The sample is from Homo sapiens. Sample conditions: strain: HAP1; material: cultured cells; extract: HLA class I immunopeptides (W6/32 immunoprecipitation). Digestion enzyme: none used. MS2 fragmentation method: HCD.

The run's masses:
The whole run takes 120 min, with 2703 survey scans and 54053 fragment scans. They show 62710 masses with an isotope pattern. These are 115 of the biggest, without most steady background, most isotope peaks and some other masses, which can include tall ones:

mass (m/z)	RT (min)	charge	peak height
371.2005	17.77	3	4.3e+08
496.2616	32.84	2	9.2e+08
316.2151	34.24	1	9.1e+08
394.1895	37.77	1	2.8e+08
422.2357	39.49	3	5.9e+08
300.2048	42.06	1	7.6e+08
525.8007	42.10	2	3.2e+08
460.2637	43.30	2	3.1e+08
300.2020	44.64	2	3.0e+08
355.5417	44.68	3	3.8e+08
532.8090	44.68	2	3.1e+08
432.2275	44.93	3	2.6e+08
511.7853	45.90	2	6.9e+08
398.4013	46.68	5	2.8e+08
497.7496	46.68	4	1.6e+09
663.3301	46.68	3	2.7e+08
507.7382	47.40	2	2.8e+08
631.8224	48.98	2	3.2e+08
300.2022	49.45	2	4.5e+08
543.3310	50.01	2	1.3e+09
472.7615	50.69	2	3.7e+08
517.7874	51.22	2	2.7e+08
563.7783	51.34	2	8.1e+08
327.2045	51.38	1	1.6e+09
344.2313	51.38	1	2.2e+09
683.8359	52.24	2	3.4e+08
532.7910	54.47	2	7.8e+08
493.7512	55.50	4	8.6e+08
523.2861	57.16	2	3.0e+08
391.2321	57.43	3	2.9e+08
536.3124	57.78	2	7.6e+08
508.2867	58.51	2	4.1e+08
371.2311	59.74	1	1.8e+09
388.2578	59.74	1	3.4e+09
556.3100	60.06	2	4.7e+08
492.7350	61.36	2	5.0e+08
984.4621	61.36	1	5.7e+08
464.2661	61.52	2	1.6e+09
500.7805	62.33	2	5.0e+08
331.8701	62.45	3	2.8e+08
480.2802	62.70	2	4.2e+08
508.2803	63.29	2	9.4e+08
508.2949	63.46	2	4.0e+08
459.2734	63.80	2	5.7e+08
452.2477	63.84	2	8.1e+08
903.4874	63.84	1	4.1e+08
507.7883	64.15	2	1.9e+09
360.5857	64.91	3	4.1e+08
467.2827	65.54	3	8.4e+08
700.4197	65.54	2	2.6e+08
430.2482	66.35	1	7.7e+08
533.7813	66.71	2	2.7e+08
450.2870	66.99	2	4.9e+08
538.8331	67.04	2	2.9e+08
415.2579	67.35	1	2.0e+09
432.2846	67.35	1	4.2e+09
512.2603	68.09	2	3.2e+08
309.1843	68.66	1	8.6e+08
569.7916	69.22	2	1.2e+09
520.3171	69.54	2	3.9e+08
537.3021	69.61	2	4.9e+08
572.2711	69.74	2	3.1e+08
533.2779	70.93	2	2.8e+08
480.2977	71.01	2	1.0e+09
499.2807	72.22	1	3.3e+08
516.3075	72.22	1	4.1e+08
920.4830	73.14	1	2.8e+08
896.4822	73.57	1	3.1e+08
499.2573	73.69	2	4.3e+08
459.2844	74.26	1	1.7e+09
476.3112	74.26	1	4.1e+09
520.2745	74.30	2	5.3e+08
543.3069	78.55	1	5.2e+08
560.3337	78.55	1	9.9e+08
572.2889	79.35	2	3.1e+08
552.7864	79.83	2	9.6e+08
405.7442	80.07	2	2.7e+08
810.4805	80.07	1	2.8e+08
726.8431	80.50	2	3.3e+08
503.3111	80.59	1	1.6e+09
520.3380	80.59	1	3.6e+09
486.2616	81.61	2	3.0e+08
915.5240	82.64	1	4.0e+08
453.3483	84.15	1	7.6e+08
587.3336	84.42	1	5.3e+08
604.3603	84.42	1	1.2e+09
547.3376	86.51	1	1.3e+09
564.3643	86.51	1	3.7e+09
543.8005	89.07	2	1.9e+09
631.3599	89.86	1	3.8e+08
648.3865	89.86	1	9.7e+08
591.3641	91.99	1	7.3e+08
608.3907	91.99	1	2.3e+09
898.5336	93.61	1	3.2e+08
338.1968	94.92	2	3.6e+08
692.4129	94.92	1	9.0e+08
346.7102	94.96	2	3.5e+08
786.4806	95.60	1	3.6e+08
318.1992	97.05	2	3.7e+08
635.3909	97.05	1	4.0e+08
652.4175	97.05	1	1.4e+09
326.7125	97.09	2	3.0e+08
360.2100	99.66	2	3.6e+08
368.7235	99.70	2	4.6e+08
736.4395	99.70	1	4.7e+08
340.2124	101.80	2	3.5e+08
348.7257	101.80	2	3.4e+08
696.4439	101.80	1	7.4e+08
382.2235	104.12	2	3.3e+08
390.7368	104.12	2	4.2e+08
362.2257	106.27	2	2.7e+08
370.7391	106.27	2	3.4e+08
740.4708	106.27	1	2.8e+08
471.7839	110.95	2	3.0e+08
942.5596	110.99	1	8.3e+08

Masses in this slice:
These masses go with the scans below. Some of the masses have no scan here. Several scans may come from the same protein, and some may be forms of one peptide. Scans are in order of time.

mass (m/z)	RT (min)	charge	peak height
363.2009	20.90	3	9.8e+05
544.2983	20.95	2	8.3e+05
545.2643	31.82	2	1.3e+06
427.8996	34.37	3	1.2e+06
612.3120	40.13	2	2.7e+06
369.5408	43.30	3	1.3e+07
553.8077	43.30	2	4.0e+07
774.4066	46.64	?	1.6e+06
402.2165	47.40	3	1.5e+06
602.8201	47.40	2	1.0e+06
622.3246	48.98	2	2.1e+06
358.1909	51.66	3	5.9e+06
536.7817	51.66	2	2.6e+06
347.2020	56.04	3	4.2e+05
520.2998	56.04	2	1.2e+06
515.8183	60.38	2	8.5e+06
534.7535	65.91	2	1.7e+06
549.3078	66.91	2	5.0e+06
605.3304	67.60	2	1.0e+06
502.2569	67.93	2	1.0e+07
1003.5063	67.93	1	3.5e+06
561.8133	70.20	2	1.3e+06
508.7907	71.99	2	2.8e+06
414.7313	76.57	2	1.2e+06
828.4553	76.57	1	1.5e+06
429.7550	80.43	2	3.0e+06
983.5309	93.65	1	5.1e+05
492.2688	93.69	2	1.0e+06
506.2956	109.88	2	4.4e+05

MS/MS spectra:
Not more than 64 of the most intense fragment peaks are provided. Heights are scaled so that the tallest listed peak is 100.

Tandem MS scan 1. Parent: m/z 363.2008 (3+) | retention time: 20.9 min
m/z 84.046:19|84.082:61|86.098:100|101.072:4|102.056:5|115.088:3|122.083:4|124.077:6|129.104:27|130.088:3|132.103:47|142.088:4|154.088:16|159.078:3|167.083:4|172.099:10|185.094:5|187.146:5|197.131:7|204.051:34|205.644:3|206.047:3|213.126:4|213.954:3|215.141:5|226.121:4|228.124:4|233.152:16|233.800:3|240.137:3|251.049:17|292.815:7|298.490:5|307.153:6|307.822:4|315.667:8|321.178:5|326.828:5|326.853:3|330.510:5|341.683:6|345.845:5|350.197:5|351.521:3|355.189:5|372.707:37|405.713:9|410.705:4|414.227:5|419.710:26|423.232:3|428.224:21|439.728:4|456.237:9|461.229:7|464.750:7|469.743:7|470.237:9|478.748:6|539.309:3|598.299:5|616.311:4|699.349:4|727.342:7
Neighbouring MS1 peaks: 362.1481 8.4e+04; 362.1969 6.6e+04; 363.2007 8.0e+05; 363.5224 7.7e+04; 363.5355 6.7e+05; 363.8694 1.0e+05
Annotation:
y1 +L 132.103
y2 +T 233.152
b5^2 315.667
b7^2 +PQ 428.224
b8^2 +T 478.748
y2-H2O 215.141
b2-H2O 240.137
b3-H2O^2 185.094
b5-NH3^2 307.153
b6-H2O^2 355.189
b7-NH3^2 419.710
b8-H2O^2 469.743
b8-NH3^2 470.237
imm. E-H2O 84.046
imm. K-NH3 84.082
imm. L/I 86.098
imm. Q 101.072
imm. E 102.056
Possible peptides:
1) KEERSPQTL - 0.90

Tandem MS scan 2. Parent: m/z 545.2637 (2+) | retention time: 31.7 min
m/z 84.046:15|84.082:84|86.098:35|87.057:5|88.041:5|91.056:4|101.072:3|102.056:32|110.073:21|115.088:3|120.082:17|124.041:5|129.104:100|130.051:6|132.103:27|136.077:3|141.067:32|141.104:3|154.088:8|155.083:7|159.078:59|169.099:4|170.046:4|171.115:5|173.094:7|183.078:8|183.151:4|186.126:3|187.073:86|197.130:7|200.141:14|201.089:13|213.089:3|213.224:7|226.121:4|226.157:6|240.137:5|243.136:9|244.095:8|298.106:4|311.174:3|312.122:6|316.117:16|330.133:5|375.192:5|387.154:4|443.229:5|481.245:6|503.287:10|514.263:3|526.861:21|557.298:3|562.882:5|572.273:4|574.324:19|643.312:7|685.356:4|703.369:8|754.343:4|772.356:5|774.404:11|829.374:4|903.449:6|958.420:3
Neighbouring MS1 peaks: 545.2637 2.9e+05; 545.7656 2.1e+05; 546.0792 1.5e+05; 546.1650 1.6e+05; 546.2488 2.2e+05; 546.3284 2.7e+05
Annotation:
y1 +L 132.103
y3 +NE 375.192
y4 +K 503.287
y5 +A 574.324
y6 +E 703.369
y7 +A 774.404
y8 +E 903.449
b2 +GE 187.073
b3 +E 316.117
b4 +A 387.154
b8 829.374
b9 +E 958.420
y2-H2O 243.136
y5-NH3 557.298
y6-H2O 685.356
b3-H2O 298.106
a2 159.078
int(EEA-H2O) 312.122
int(EEA) 330.133
int(EAKN) 443.229
imm. E-H2O 84.046
imm. K-NH3 84.082
imm. L/I 86.098
imm. N 87.057
imm. E 102.056
Possible peptides:
1) GEEAEAKNEL - 0.99

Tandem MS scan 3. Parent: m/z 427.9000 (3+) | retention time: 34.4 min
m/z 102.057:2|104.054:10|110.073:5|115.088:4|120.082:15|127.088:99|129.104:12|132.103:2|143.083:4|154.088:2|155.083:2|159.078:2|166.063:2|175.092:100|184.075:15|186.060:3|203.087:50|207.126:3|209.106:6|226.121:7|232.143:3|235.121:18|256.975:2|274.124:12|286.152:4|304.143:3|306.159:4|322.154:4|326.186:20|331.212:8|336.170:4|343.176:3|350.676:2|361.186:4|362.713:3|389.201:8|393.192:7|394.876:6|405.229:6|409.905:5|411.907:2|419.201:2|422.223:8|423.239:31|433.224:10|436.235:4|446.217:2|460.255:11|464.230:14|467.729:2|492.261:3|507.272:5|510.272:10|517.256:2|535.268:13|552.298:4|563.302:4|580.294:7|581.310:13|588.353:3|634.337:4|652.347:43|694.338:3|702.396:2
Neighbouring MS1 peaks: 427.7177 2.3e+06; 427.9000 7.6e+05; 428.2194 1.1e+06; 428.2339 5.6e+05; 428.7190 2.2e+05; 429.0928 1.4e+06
Annotation:
y3 +GRV 331.212
y4 +E 460.255
y5 +K 588.353
y6 +N 702.396
b2 +RE 286.152
b3 +F 433.224
b4 +F 580.294
b5 +N 694.338
b7-NH3^2 467.729
a3 405.229
a4 552.298
parent-NH3^3 422.223
imm. E 102.057
imm. F 120.082
Possible peptides:
1) REFFNKEGRV - 0.90
Likely interfering peptide: AMAASPHAV, 2+, precursor 427.72. Ions: b2 203.087, b3 274.124, y3 326.186, y4 423.239, y5 510.272, y6 581.310, y7 652.347

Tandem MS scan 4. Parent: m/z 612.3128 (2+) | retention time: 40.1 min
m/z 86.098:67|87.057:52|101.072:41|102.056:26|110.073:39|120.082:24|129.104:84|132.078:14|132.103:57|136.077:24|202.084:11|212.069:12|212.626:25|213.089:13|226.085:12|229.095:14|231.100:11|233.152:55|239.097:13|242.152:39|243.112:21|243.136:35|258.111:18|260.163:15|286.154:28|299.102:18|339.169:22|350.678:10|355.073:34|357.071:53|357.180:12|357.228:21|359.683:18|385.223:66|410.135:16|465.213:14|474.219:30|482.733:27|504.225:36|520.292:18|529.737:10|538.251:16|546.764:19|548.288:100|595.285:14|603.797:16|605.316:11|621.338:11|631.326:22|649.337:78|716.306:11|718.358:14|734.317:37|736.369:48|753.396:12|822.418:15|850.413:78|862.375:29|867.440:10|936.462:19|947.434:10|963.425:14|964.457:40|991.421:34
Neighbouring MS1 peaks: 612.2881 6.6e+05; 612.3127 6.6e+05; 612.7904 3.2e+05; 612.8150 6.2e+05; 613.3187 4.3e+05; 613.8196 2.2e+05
Annotation:
y1 +L 132.103
y2 +Q 260.163
b2 +RE 286.154
b3 +V 385.223
b4 +Y 548.288
b5 +T 649.337
b6 +S 736.369
b7 +N 850.413
b8 +N 964.457
b8^2 482.733
b9^2 +Q 546.764
y2-H2O 242.152
y2-NH3 243.136
y3-NH3 357.180
b5-H2O 631.326
b6-H2O 718.358
b6-H2O^2 359.683
b8-NH3 947.434
b8-NH3^2 474.219
b9-NH3^2 538.251
a3 357.228
a4 520.292
a5 621.338
a7 822.418
a8 936.462
parent-NH3^2 603.797
int(SN) 202.084
int(NN) 229.095
int(NQ) 243.112
imm. L/I 86.098
imm. N 87.057
imm. Q 101.072
imm. E 102.056
imm. Y 136.077
Possible peptides:
1) REVYTSNNQL - 0.99

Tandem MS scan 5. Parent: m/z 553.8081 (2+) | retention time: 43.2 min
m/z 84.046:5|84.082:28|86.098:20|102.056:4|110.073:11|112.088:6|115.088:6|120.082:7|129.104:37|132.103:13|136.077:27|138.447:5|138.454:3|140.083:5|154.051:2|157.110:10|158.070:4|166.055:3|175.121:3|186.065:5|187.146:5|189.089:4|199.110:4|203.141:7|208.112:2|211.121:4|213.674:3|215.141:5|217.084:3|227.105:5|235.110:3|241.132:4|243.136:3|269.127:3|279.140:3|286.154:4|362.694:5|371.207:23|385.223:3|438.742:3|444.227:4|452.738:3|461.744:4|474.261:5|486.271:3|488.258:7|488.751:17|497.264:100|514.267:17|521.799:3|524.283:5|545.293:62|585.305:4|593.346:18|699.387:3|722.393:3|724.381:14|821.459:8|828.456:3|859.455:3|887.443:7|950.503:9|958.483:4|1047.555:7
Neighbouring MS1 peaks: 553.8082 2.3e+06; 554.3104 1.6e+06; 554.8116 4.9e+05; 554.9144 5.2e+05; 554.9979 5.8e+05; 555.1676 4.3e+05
Annotation:
y1 +L 132.103
y2 +A 203.141
y5 +ARY 593.346
y6 +E 722.393
y7 +V 821.459
y8 +E 950.503
b2 +RE 286.154
b3 +V 385.223
b4 +E 514.267
b5 +A 585.305
b6^2 +R 371.207
b7^2 +Y 452.738
b8^2 +A 488.258
b2-NH3 269.127
b6-NH3 724.381
b6-NH3^2 362.694
b7-NH3 887.443
b7-NH3^2 444.227
b8-NH3 958.483
a4 486.271
parent-NH3^2 545.293
int(YA) 235.110
imm. E-H2O 84.046
imm. L/I 86.098
imm. E 102.056
imm. R-NH3 112.088
imm. Y 136.077
Possible peptides:
1) REVEARYAL - 0.99

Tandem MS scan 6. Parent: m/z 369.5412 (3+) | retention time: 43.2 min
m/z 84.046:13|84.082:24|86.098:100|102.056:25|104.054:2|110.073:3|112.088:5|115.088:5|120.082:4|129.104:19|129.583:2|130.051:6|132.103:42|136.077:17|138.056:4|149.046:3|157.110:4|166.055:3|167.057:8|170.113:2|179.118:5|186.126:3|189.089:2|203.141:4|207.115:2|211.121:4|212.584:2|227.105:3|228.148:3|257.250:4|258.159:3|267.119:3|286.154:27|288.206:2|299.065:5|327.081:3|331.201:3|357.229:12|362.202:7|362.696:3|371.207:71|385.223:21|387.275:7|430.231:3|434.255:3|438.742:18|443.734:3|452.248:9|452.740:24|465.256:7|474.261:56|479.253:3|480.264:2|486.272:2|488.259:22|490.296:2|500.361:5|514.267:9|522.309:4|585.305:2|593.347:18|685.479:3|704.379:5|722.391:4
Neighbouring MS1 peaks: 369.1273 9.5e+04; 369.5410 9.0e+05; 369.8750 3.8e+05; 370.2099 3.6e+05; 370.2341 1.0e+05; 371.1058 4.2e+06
The same neutral mass as scan 5, in a different charge state and at about the same time. Shared peaks include scan 5's b5, b6^2, b7^2, b8^2, y1, y2, y5 and y6.
Annotation:
y1 +L 132.103
y2 +A 203.141
y4 +RY 522.309
y5 +A 593.347
y6 +E 722.391
b2 +RE 286.154
b3 +V 385.223
b4 +E 514.267
b5 +A 585.305
b6^2 +R 371.207
b7^2 +Y 452.740
b8^2 +A 488.259
y6-H2O 704.379
b6-H2O^2 362.202
b6-NH3^2 362.696
b7-H2O^2 443.734
b8-H2O^2 479.253
a2 258.159
a3 357.229
a4 486.272
int(AR) 228.148
imm. E-H2O 84.046
imm. L/I 86.098
imm. E 102.056
imm. R-NH3 112.088
imm. Y 136.077
Possible peptides:
1) REVEARYAL - 0.99

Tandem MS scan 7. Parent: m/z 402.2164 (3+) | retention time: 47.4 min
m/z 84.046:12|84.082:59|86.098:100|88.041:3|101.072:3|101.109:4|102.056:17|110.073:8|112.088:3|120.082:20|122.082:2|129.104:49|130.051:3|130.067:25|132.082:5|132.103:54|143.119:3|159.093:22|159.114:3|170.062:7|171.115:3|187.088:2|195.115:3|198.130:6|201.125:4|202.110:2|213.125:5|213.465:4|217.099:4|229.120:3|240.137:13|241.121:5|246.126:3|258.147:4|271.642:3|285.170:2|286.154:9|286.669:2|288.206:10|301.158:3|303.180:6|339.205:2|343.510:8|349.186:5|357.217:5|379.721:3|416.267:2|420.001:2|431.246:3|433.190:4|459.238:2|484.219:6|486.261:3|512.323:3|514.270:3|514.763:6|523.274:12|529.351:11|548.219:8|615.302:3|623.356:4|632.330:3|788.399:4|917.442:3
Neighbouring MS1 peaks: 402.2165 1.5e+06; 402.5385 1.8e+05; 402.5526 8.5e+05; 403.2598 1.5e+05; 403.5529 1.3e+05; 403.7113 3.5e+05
Annotation:
y1 +L 132.103
b2 +KE 258.147
b3 +V 357.217
b4 +E 486.261
b5 +E 615.302
y5-H2O^2 286.669
b2-H2O 240.137
b2-NH3 241.121
b3-H2O 339.205
a1 101.109
int(KGSW) 459.238
imm. E-H2O 84.046
imm. K-NH3 84.082
imm. L/I 86.098
imm. E 102.056
imm. W 159.093
Possible peptides:
1) KEVEEKGSWL - 0.99

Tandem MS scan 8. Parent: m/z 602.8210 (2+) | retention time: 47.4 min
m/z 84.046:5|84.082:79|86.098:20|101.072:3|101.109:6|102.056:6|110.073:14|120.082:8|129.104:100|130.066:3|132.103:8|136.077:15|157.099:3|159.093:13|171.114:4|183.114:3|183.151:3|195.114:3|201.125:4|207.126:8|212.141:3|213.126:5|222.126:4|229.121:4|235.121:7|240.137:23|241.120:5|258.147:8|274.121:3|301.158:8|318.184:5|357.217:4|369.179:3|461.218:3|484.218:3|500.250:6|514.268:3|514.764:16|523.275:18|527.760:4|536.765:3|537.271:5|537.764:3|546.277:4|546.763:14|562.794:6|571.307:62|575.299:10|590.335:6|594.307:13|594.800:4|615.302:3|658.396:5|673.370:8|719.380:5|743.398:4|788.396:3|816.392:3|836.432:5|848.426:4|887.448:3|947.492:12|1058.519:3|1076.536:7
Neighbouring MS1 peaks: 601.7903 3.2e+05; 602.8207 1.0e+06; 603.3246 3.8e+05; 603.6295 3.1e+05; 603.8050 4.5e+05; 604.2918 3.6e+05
Same neutral mass as scan 7, in a different charge state and at about the same time. Recurring here: scan 7's b2, b3, b5 and y1.
Annotation:
y1 +L 132.103
y2 +W 318.184
y5 +KGS 590.335
y6 +E 719.380
y7 +E 848.426
y8 +V 947.492
y9 +E 1076.536
b2 +KE 258.147
b3 +V 357.217
b5 +EE 615.302
b6 +K 743.398
b8 +GS 887.448
b9^2 +W 537.271
y9-H2O 1058.519
b2-H2O 240.137
b2-NH3 241.120
a1 101.109
parent-NH3^2 594.307
imm. E-H2O 84.046
imm. K-NH3 84.082
imm. L/I 86.098
imm. E 102.056
imm. W 159.093
b9^2 M+1 537.764
parent-NH3^2 M+1 594.800
Possible peptides:
1) KEVEEKGSWL - 0.99

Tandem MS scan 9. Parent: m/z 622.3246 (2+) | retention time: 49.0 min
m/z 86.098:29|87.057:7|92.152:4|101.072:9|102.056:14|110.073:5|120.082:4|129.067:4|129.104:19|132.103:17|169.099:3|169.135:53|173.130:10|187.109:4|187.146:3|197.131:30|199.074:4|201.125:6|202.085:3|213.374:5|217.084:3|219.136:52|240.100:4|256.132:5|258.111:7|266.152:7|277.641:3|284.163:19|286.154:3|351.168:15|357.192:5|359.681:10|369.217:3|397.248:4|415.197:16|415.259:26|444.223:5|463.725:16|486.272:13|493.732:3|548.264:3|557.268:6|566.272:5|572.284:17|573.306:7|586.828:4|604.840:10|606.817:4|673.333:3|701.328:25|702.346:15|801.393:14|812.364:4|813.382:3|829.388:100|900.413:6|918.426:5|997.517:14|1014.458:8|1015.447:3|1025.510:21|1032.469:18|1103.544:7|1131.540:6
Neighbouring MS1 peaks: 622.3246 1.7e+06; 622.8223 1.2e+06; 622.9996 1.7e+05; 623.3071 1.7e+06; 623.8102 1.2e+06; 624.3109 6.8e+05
Annotation:
y1 +L 132.103
y2 +S 219.136
y4 +PV 415.259
b2 +RE 286.154
b3 +A 357.192
b4 +S 444.223
b5 +Q 572.284
b6 +E 701.328
b6^2 351.168
b7 +Q 829.388
b7^2 415.197
b8^2 +P 463.725
b9 +V 1025.510
y2-H2O 201.125
y4-H2O 397.248
b5-H2O^2 277.641
b7-NH3 812.364
b10-NH3^2 548.264
a6 673.333
a7 801.393
a9 997.517
int(VS-H2O) 169.099
int(PV-CO) 169.135
int(VS) 187.109
int(PV) 197.131
int(QE-H2O) 240.100
int(QE) 258.111
int(PVS-H2O) 266.152
int(PVS) 284.163
imm. L/I 86.098
imm. Q 101.072
imm. E 102.056
b7-NH3 M+1 813.382
Possible peptides:
1) REASQEQPVSL - 0.99

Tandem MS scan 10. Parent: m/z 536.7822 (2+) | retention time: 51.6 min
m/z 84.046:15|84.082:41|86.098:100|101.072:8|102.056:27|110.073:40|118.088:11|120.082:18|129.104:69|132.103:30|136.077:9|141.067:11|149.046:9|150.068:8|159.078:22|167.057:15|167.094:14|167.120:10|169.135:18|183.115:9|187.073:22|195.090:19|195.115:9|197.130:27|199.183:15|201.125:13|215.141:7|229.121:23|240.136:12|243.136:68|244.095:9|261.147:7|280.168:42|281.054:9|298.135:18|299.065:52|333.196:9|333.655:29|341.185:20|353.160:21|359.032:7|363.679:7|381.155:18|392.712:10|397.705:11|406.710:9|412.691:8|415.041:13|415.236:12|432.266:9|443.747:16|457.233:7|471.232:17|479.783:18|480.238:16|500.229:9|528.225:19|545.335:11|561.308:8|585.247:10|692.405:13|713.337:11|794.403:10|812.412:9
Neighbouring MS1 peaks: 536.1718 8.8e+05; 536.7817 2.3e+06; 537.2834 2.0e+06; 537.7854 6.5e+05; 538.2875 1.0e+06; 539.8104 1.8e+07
Annotation:
y1 +L 132.103
y2 +E 261.147
y5 +GKV 545.335
y6 +F 692.405
y7^2 +H 415.236
y8^2 +G 443.747
b2 +GE 187.073
b3 +G 244.095
b4 +H 381.155
b5 +F 528.225
b6 +G 585.247
b7 +K 713.337
b8 +V 812.412
b8^2 406.710
b9^2 +E 471.232
y2-H2O 243.136
b8-H2O 794.403
b8-H2O^2 397.705
a2 159.078
a4 353.160
a5 500.229
int(GH-CO) 167.094
int(GH) 195.090
int(VE-CO) 201.125
int(VE) 229.121
int(FGK) 333.196
int(FGKV) 432.266
imm. E-H2O 84.046
imm. K-NH3 84.082
imm. L/I 86.098
imm. E 102.056
imm. H 110.073
imm. F 120.082
Possible peptides:
1) GEGHFGKVEL - 0.99

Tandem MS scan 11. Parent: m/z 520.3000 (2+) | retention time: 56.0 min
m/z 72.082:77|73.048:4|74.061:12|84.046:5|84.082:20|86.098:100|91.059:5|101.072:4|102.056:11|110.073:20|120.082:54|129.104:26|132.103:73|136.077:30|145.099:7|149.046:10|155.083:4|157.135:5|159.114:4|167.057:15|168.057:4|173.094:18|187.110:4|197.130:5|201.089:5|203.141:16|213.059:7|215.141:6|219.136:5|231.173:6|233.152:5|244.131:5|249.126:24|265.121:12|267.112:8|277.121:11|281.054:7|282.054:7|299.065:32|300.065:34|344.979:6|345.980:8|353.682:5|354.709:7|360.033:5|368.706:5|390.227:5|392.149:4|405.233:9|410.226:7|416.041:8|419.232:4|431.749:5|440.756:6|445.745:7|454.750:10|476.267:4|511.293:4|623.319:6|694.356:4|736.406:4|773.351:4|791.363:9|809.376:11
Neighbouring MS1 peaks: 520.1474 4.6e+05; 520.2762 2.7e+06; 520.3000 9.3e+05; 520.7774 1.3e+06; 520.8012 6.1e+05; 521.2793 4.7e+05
Annotation:
y1 +L 132.103
y2 +A 203.141
b2 +HE 267.112
b5 +KVE 623.319
b6 +L 736.406
b6^2 368.706
b7^2 +T 419.232
b8^2 +A 454.750
b4-H2O 476.267
b7-H2O^2 410.226
b8-H2O^2 445.745
parent-H2O^2 511.293
int(TA-CO) 145.099
int(TA-H2O) 155.083
int(TA) 173.094
int(LT-H2O) 197.130
int(LT) 215.141
imm. V 72.082
imm. T 74.061
imm. E-H2O 84.046
imm. K-NH3 84.082
imm. L/I 86.098
imm. E 102.056
imm. H 110.073
Possible peptides:
1) HEKVELTAL - 0.99

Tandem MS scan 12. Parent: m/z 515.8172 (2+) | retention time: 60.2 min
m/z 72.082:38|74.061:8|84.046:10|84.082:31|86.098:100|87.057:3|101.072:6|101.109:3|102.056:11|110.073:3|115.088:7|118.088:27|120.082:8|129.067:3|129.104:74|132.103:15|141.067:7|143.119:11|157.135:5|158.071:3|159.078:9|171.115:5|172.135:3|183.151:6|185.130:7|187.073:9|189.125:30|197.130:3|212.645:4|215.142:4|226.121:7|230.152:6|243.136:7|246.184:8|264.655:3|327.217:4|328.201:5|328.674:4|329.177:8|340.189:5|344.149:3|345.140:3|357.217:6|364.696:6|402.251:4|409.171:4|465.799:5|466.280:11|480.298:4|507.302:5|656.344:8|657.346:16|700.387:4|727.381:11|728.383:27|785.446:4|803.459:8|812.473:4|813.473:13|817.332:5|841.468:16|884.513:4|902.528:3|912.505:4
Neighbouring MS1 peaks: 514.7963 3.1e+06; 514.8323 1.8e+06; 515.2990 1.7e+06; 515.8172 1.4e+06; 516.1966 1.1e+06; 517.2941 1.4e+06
Annotation:
y1 +V 118.088
y2 +K 246.184
y7 803.459
y8 +V 902.528
b7 785.446
y8-H2O 884.513
a1 101.109
parent-NH3^2 507.302
int(LDD) 344.149
imm. V 72.082
imm. T 74.061
imm. K-NH3 84.082
imm. L/I 86.098
Possible peptides:
1) KVLDDLTKV - 0.60
2) KVLVEDTKV - 0.35

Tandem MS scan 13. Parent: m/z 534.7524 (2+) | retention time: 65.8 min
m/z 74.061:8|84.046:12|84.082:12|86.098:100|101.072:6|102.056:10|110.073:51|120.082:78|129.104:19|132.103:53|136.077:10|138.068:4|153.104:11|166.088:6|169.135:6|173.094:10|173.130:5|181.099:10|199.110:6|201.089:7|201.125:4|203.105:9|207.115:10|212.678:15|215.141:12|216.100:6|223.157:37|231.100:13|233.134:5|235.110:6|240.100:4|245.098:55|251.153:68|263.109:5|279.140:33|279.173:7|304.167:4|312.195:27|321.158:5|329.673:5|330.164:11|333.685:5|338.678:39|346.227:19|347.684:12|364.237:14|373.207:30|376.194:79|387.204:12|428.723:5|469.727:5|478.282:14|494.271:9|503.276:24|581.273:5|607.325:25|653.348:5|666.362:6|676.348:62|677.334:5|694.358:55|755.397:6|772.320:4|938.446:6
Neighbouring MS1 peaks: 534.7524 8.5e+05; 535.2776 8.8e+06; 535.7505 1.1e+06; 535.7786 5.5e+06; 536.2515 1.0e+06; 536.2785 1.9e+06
Annotation:
y1 +L 132.103
y2 +F 279.173
y4 +QS 494.271
b2 +TE 231.100
b7-H2O 772.320
a1 74.061
a2 203.105
imm. E-H2O 84.046
imm. L/I 86.098
imm. Q 101.072
imm. E 102.056
imm. F 120.082
Possible peptides:
1) TEEQSQSFL - 0.99
Likely interfering peptide: HLLNESPM[+15.9949]L, 2+, precursor 535.28. Ions: b2 251.153, y2 279.140, b3 364.237, y3 376.194, b4 478.282, b5 607.325, b6 694.358, b8 938.446

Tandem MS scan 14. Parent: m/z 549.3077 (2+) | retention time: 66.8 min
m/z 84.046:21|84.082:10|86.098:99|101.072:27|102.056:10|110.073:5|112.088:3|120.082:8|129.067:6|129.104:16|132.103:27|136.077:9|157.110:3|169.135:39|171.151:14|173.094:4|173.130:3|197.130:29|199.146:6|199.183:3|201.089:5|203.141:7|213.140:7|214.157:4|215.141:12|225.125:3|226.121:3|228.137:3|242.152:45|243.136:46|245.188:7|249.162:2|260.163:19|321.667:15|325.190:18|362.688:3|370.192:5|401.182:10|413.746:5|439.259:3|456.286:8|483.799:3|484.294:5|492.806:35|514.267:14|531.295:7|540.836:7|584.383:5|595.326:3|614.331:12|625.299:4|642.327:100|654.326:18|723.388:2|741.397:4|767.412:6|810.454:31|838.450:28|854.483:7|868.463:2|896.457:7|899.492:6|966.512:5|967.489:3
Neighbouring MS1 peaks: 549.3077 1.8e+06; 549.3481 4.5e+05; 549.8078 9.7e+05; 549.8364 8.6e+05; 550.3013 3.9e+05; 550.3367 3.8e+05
Annotation:
y1 +I 132.103
y2 +Q 260.163
y4 +PV 456.286
b3 +RED 401.182
b4 +L 514.267
b5 +Q 642.327
b5^2 321.667
b6^2 +P 370.192
b7 +V 838.450
b8 +Q 966.512
y2-H2O 242.152
y2-NH3 243.136
y4-NH3 439.259
b5-NH3 625.299
a5 614.331
a7 810.454
int(PV-CO) 169.135
int(PV) 197.130
int(QP) 226.121
int(VQ) 228.137
int(QPV) 325.190
imm. E-H2O 84.046
imm. L/I 86.098
imm. Q 101.072
imm. E 102.056
imm. R-NH3 112.088
Possible peptides:
1) REDLQPVQI - 0.99

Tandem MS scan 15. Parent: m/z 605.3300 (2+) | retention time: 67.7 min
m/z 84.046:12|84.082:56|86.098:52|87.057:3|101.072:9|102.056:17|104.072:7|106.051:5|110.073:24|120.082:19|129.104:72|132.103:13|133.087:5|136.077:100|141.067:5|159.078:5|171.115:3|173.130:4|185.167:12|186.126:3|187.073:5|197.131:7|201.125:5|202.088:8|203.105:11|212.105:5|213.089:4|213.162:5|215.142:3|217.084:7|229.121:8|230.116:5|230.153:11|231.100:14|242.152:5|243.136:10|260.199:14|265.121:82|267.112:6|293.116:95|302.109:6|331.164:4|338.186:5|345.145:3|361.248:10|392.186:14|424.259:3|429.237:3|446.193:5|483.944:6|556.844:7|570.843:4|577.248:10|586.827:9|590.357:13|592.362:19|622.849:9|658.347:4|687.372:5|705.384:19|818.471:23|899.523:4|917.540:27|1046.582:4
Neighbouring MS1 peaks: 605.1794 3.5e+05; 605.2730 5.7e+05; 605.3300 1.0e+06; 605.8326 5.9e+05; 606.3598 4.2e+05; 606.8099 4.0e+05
Annotation:
y1 +L 132.103
y2 +K 260.199
y3 +T 361.248
y5 +TQ 590.357
y6 +D 705.384
y7 +I 818.471
y8 +V 917.540
y9 +E 1046.582
b2 +YE 293.116
b3 +V 392.186
y6-H2O 687.372
y8-H2O 899.523
a2 265.121
int(VI-CO) 185.167
int(EV-CO) 201.125
int(TQ-H2O) 212.105
int(VI) 213.162
int(DT) 217.084
int(EV) 229.121
int(TQ) 230.116
int(TK) 230.153
int(TQT) 331.164
int(DTQ) 345.145
int(VIDT) 429.237
int(DTQT) 446.193
imm. E-H2O 84.046
imm. K-NH3 84.082
imm. L/I 86.098
imm. Q 101.072
imm. E 102.056
imm. Y 136.077
Possible peptides:
1) YEVIDTQTKL - 0.99

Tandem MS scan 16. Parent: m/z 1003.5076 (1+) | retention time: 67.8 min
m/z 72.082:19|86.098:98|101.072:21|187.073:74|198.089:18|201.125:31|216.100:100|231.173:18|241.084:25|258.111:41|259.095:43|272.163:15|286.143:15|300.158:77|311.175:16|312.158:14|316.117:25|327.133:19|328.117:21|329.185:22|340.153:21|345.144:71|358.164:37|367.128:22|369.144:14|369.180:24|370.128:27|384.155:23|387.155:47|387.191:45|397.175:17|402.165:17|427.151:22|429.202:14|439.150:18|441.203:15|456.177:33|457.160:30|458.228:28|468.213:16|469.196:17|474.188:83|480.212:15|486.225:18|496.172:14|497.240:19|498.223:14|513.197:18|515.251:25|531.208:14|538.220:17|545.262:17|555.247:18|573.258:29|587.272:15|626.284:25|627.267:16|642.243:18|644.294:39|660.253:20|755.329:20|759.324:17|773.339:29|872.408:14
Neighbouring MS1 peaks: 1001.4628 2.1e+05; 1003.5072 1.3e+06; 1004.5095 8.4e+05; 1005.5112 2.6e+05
Annotation:
y2 +VL 231.173
b2 +GE 187.073
b3 +I 300.158
b4 +S 387.191
b5 +Q 515.251
b6 +E 644.294
b7 +E 773.339
b8 +V 872.408
b4-H2O 369.180
b5-H2O 497.240
b5-NH3 498.223
b6-H2O 626.284
b6-NH3 627.267
b7-H2O 755.329
a3 272.163
int(ISQ-H2O) 311.175
int(SQE-H2O) 327.133
int(ISQ) 329.185
int(EEV-H2O) 340.153
int(SQE) 345.144
int(EEV) 358.164
int(QEE-H2O) 369.144
int(QEE) 387.155
int(EISQ) 458.228
int(SQEE) 474.188
int(QEEV) 486.225
imm. V 72.082
imm. L/I 86.098
imm. Q 101.072
Possible peptides:
1) GEISQEEVL - 0.99

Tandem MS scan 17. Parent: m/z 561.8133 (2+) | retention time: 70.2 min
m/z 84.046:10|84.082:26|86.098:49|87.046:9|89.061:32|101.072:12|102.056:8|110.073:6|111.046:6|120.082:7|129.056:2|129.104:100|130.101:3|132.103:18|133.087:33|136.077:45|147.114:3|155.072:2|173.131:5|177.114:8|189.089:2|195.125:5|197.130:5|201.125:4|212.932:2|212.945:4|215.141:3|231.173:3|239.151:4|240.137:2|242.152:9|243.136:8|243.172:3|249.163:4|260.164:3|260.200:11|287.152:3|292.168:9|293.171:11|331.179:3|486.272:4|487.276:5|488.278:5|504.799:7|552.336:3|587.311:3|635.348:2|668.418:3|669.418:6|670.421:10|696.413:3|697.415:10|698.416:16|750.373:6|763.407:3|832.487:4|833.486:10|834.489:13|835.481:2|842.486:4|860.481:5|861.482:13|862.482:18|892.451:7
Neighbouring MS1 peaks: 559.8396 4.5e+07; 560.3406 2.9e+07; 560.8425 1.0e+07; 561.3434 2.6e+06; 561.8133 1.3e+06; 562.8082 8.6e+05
Annotation:
y1 +L 132.103
y2 +V 231.173
y4 +QE 488.278
b5 635.348
b6 +Q 763.407
b7 +E 892.451
b2-H2O 240.137
imm. E-H2O 84.046
imm. K-NH3 84.082
imm. L/I 86.098
imm. Q 101.072
imm. E 102.056
imm. Y 136.077
Possible peptides:
1) KELTYQEVL - 0.99

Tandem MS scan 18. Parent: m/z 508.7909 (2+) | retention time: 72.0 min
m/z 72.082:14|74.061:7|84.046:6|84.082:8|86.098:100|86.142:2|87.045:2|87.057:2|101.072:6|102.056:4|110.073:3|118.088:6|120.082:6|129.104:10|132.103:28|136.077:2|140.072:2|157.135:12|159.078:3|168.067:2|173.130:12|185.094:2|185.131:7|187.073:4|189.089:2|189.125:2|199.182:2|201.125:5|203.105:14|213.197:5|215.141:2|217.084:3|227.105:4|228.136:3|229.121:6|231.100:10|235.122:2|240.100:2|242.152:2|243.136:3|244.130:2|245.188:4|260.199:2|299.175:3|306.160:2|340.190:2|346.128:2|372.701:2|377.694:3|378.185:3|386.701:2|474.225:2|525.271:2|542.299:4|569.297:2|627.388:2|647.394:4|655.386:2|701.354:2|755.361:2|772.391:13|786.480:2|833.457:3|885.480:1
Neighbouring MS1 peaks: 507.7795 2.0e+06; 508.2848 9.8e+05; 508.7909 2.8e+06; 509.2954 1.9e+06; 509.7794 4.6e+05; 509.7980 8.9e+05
Annotation:
y1 +I 132.103
y2 +L 245.188
y7 786.480
b2 +TE 231.100
b3 +D 346.128
b4 +K 474.225
b6 +IN 701.354
b7 +A 772.391
b7^2 386.701
b8 +L 885.480
b5-H2O 569.297
b7-NH3 755.361
b7-H2O^2 377.694
b7-NH3^2 378.185
a1 74.061
a2 203.105
int(AL-CO) 157.135
int(AL) 185.131
int(IN) 228.136
int(DK) 244.130
int(INA) 299.175
imm. E-H2O 84.046
imm. K-NH3 84.082
imm. L/I 86.098
imm. N 87.057
imm. E 102.056
Possible peptides:
1) TEDKINALI - 0.99

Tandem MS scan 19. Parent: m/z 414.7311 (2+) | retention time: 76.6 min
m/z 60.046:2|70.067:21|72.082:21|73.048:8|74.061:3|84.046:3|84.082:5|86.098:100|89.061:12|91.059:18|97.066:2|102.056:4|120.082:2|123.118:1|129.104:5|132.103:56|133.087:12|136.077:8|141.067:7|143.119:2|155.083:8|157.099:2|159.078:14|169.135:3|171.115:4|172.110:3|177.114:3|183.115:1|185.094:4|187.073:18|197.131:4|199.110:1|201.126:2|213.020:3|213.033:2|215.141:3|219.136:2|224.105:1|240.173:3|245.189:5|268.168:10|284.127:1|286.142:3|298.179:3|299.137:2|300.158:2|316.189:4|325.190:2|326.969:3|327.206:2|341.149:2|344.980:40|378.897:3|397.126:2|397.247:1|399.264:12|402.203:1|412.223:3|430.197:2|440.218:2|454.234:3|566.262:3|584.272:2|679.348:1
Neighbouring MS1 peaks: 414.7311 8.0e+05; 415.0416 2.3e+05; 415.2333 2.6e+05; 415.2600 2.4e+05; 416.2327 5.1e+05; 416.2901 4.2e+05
Annotation:
y1 +L 132.103
y2 +L 245.189
y4 +PG 399.264
b2 +GE 187.073
b3 +V 286.142
b5 +GS 430.197
b7 +PG 584.272
b7-H2O 566.262
b8-H2O 679.348
a2 159.078
a5 402.203
int(VG-CO) 129.104
int(GL-CO) 143.119
int(PG) 155.083
int(VG) 157.099
int(GL) 171.115
int(SP) 185.094
int(PGL) 268.168
int(GSPG) 299.137
imm. S 60.046
imm. P 70.067
imm. V 72.082
imm. E-H2O 84.046
imm. L/I 86.098
imm. E 102.056
Possible peptides:
1) GEVGSPGLL - 0.98

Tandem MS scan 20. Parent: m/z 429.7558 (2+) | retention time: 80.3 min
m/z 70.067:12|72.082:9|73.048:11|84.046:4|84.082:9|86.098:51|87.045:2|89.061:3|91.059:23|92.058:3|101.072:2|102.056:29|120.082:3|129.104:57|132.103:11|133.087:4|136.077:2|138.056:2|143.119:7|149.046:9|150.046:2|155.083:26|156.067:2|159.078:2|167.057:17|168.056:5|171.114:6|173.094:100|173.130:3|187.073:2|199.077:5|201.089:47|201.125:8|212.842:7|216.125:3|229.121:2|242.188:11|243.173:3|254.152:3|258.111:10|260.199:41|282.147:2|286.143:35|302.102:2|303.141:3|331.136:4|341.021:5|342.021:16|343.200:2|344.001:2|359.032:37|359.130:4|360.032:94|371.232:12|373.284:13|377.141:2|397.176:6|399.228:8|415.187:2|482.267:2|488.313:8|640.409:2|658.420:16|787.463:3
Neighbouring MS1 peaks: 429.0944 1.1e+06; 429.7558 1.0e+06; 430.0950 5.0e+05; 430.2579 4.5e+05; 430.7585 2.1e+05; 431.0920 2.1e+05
Annotation:
y1 +L 132.103
y2 +K 260.199
y3 +I 373.284
y4 +D 488.313
y6 +GL 658.420
y7 +E 787.463
b2 +AE 201.089
b3 +G 258.111
y2-H2O 242.188
y2-NH3 243.173
y6-H2O 640.409
a2 173.094
int(GLD) 286.143
int(GLDI) 399.228
int(EGLD) 415.187
imm. E-H2O 84.046
imm. K-NH3 84.082
imm. L/I 86.098
imm. E 102.056
Possible peptides:
1) AEGLDIKL - 0.99

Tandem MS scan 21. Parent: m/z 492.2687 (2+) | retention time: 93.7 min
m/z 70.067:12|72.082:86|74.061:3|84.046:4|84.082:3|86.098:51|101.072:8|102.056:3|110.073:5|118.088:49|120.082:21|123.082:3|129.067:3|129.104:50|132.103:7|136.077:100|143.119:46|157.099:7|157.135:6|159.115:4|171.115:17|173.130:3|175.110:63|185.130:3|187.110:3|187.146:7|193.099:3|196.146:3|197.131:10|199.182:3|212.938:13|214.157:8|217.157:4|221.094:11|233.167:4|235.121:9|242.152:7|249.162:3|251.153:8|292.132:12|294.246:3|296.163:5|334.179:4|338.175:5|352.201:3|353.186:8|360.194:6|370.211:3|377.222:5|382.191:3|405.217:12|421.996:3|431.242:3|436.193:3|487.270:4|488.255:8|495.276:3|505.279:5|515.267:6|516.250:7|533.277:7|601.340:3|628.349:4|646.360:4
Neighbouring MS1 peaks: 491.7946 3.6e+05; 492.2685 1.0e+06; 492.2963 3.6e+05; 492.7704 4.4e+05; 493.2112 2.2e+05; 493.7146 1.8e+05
Annotation:
y1 +V 118.088
y2 +G 175.110
y3 +Y 338.175
b2 +QI 242.152
b4 +AG 370.211
b5 +Y 533.277
b6 +L 646.360
y2-H2O 157.099
b3-NH3 296.163
b4-H2O 352.201
b4-NH3 353.186
b5-H2O 515.267
b5-NH3 516.250
b6-H2O 628.349
a1 101.072
a2 214.157
a5 505.279
int(AG) 129.067
int(IA-CO) 157.135
int(IA) 185.130
int(GY-CO) 193.099
int(GY) 221.094
int(AGY) 292.132
int(GYL) 334.179
int(IAGY) 405.217
imm. V 72.082
imm. Q-NH3 84.046
imm. L/I 86.098
imm. Y 136.077
Possible peptides:
1) QIAGYLYGV - 0.99

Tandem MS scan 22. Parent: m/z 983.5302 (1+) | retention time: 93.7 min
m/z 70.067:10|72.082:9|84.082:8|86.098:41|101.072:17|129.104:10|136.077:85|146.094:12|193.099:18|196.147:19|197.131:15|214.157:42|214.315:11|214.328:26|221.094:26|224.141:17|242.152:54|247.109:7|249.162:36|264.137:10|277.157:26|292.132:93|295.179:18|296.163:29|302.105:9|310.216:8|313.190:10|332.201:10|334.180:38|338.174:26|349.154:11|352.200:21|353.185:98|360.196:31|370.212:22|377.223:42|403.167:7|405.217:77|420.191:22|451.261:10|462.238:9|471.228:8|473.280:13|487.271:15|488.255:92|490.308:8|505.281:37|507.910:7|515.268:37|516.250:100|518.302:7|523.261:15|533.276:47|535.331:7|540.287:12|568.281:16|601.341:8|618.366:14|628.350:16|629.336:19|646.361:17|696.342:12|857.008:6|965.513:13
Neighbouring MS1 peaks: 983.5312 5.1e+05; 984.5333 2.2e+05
The same neutral mass as scan 21, at another charge and at about the same time. Recurring here: scan 21's b2, b4, b5, b6 and y3.
Annotation:
y3 +YGV 338.174
y4 +L 451.261
b2 +QI 242.152
b3 +A 313.190
b4 +G 370.212
b5 +Y 533.276
b6 +L 646.361
b4-H2O 352.200
b4-NH3 353.185
b5-H2O 515.268
b5-NH3 516.250
b6-H2O 628.350
b6-NH3 629.336
a1 101.072
a2 214.157
a5 505.281
a6 618.366
parent-H2O 965.513
int(GY-CO) 193.099
int(GY) 221.094
int(YL-CO) 249.162
int(YL) 277.157
int(AGY) 292.132
int(GYL) 334.180
int(IAGY) 405.217
imm. V 72.082
imm. L/I 86.098
imm. Y 136.077
Possible peptides:
1) QIAGYLYGV - 0.99

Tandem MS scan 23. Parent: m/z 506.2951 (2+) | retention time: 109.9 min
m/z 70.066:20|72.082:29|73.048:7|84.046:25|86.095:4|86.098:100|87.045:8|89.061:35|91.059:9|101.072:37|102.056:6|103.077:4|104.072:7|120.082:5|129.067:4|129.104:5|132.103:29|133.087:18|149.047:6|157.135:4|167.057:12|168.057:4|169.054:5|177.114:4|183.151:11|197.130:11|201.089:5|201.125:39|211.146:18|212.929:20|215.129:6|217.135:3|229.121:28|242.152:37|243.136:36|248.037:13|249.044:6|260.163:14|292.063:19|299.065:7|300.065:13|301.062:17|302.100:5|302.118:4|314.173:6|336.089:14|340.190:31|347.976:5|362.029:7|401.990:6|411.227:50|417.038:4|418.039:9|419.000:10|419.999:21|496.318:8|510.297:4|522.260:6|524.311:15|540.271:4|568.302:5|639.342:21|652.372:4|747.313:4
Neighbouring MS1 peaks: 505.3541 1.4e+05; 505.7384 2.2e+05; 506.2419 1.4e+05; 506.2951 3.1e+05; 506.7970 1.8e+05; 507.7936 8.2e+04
Annotation:
y1 +L 132.103
y2 +Q 260.163
b2 +VE 229.121
b5 +PLE 568.302
b6 +A 639.342
y2-H2O 242.152
y2-NH3 243.136
a2 201.125
int(LEA) 314.173
int(EPL) 340.190
int(PLEA) 411.227
int(PLEAI) 524.311
int(PLEAIQ) 652.372
imm. P 70.066
imm. V 72.082
imm. E-H2O 84.046
imm. L/I 86.098
imm. Q 101.072
imm. E 102.056
Possible peptides:
1) VEPLEAIQL - 0.90

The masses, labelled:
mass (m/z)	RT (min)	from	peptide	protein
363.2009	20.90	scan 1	KEERSPQTL	SYMPK
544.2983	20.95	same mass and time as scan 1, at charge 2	KEERSPQTL	SYMPK
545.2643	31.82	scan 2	GEEAEAKNEL	LIPE
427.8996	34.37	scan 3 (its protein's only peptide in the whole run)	REFFNKEGRV	RABGAP1 (rests on one peptide)
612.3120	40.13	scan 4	REVYTSNNQL	ACACA (or a close relative)
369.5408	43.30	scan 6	REVEARYAL	KRT18 (or a close relative)
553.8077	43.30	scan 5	REVEARYAL	KRT18 (or a close relative)
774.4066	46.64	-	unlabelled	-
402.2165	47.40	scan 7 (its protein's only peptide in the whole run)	KEVEEKGSWL	JOSD2 (rests on one peptide)
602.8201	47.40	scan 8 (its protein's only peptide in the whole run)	KEVEEKGSWL	JOSD2 (rests on one peptide)
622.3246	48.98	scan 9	REASQEQPVSL	URB2
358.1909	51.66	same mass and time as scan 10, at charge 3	GEGHFGKVEL	JAK1
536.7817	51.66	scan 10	GEGHFGKVEL	JAK1
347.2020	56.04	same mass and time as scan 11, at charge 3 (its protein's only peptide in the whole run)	HEKVELTAL	MFSD12 (rests on one peptide)
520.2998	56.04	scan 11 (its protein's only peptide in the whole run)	HEKVELTAL	MFSD12 (rests on one peptide)
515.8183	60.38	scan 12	KVLDDLTKV (uncertain)	LTN1, if the peptide is right
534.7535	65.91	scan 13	TEEQSQSFL	DDRGK1
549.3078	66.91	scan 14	REDLQPVQI	IPO4
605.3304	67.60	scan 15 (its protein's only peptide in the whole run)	YEVIDTQTKL	SNRK (rests on one peptide)
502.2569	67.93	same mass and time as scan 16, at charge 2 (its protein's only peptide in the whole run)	GEISQEEVL	CCNF (rests on one peptide)
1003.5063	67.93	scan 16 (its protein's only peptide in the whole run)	GEISQEEVL	CCNF (rests on one peptide)
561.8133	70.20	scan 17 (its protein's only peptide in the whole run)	KELTYQEVL	MAPK11 (rests on one peptide)
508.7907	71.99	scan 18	TEDKINALI	RPLP1
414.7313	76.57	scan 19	GEVGSPGLL	IPO4
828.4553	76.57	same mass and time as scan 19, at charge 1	GEVGSPGLL	IPO4
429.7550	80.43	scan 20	AEGLDIKL	KDM1A
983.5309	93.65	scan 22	QIAGYLYGV	PRPF8
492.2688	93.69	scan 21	QIAGYLYGV	PRPF8
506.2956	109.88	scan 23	VEPLEAIQL	PRPF8

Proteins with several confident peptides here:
- Scans 14 and 19: 2 peptides of Importin-4 (IPO4, Q8TEX9). These scans cover residues 169-177 and 534-542 of its 1081 residues.
- Scans 21, 22 and 23: 2 peptides of Pre-mRNA-processing-splicing factor 8 (PRPF8, Q6P2Q9). These scans cover residues 185-193 and 2123-2131 of its 2335 residues.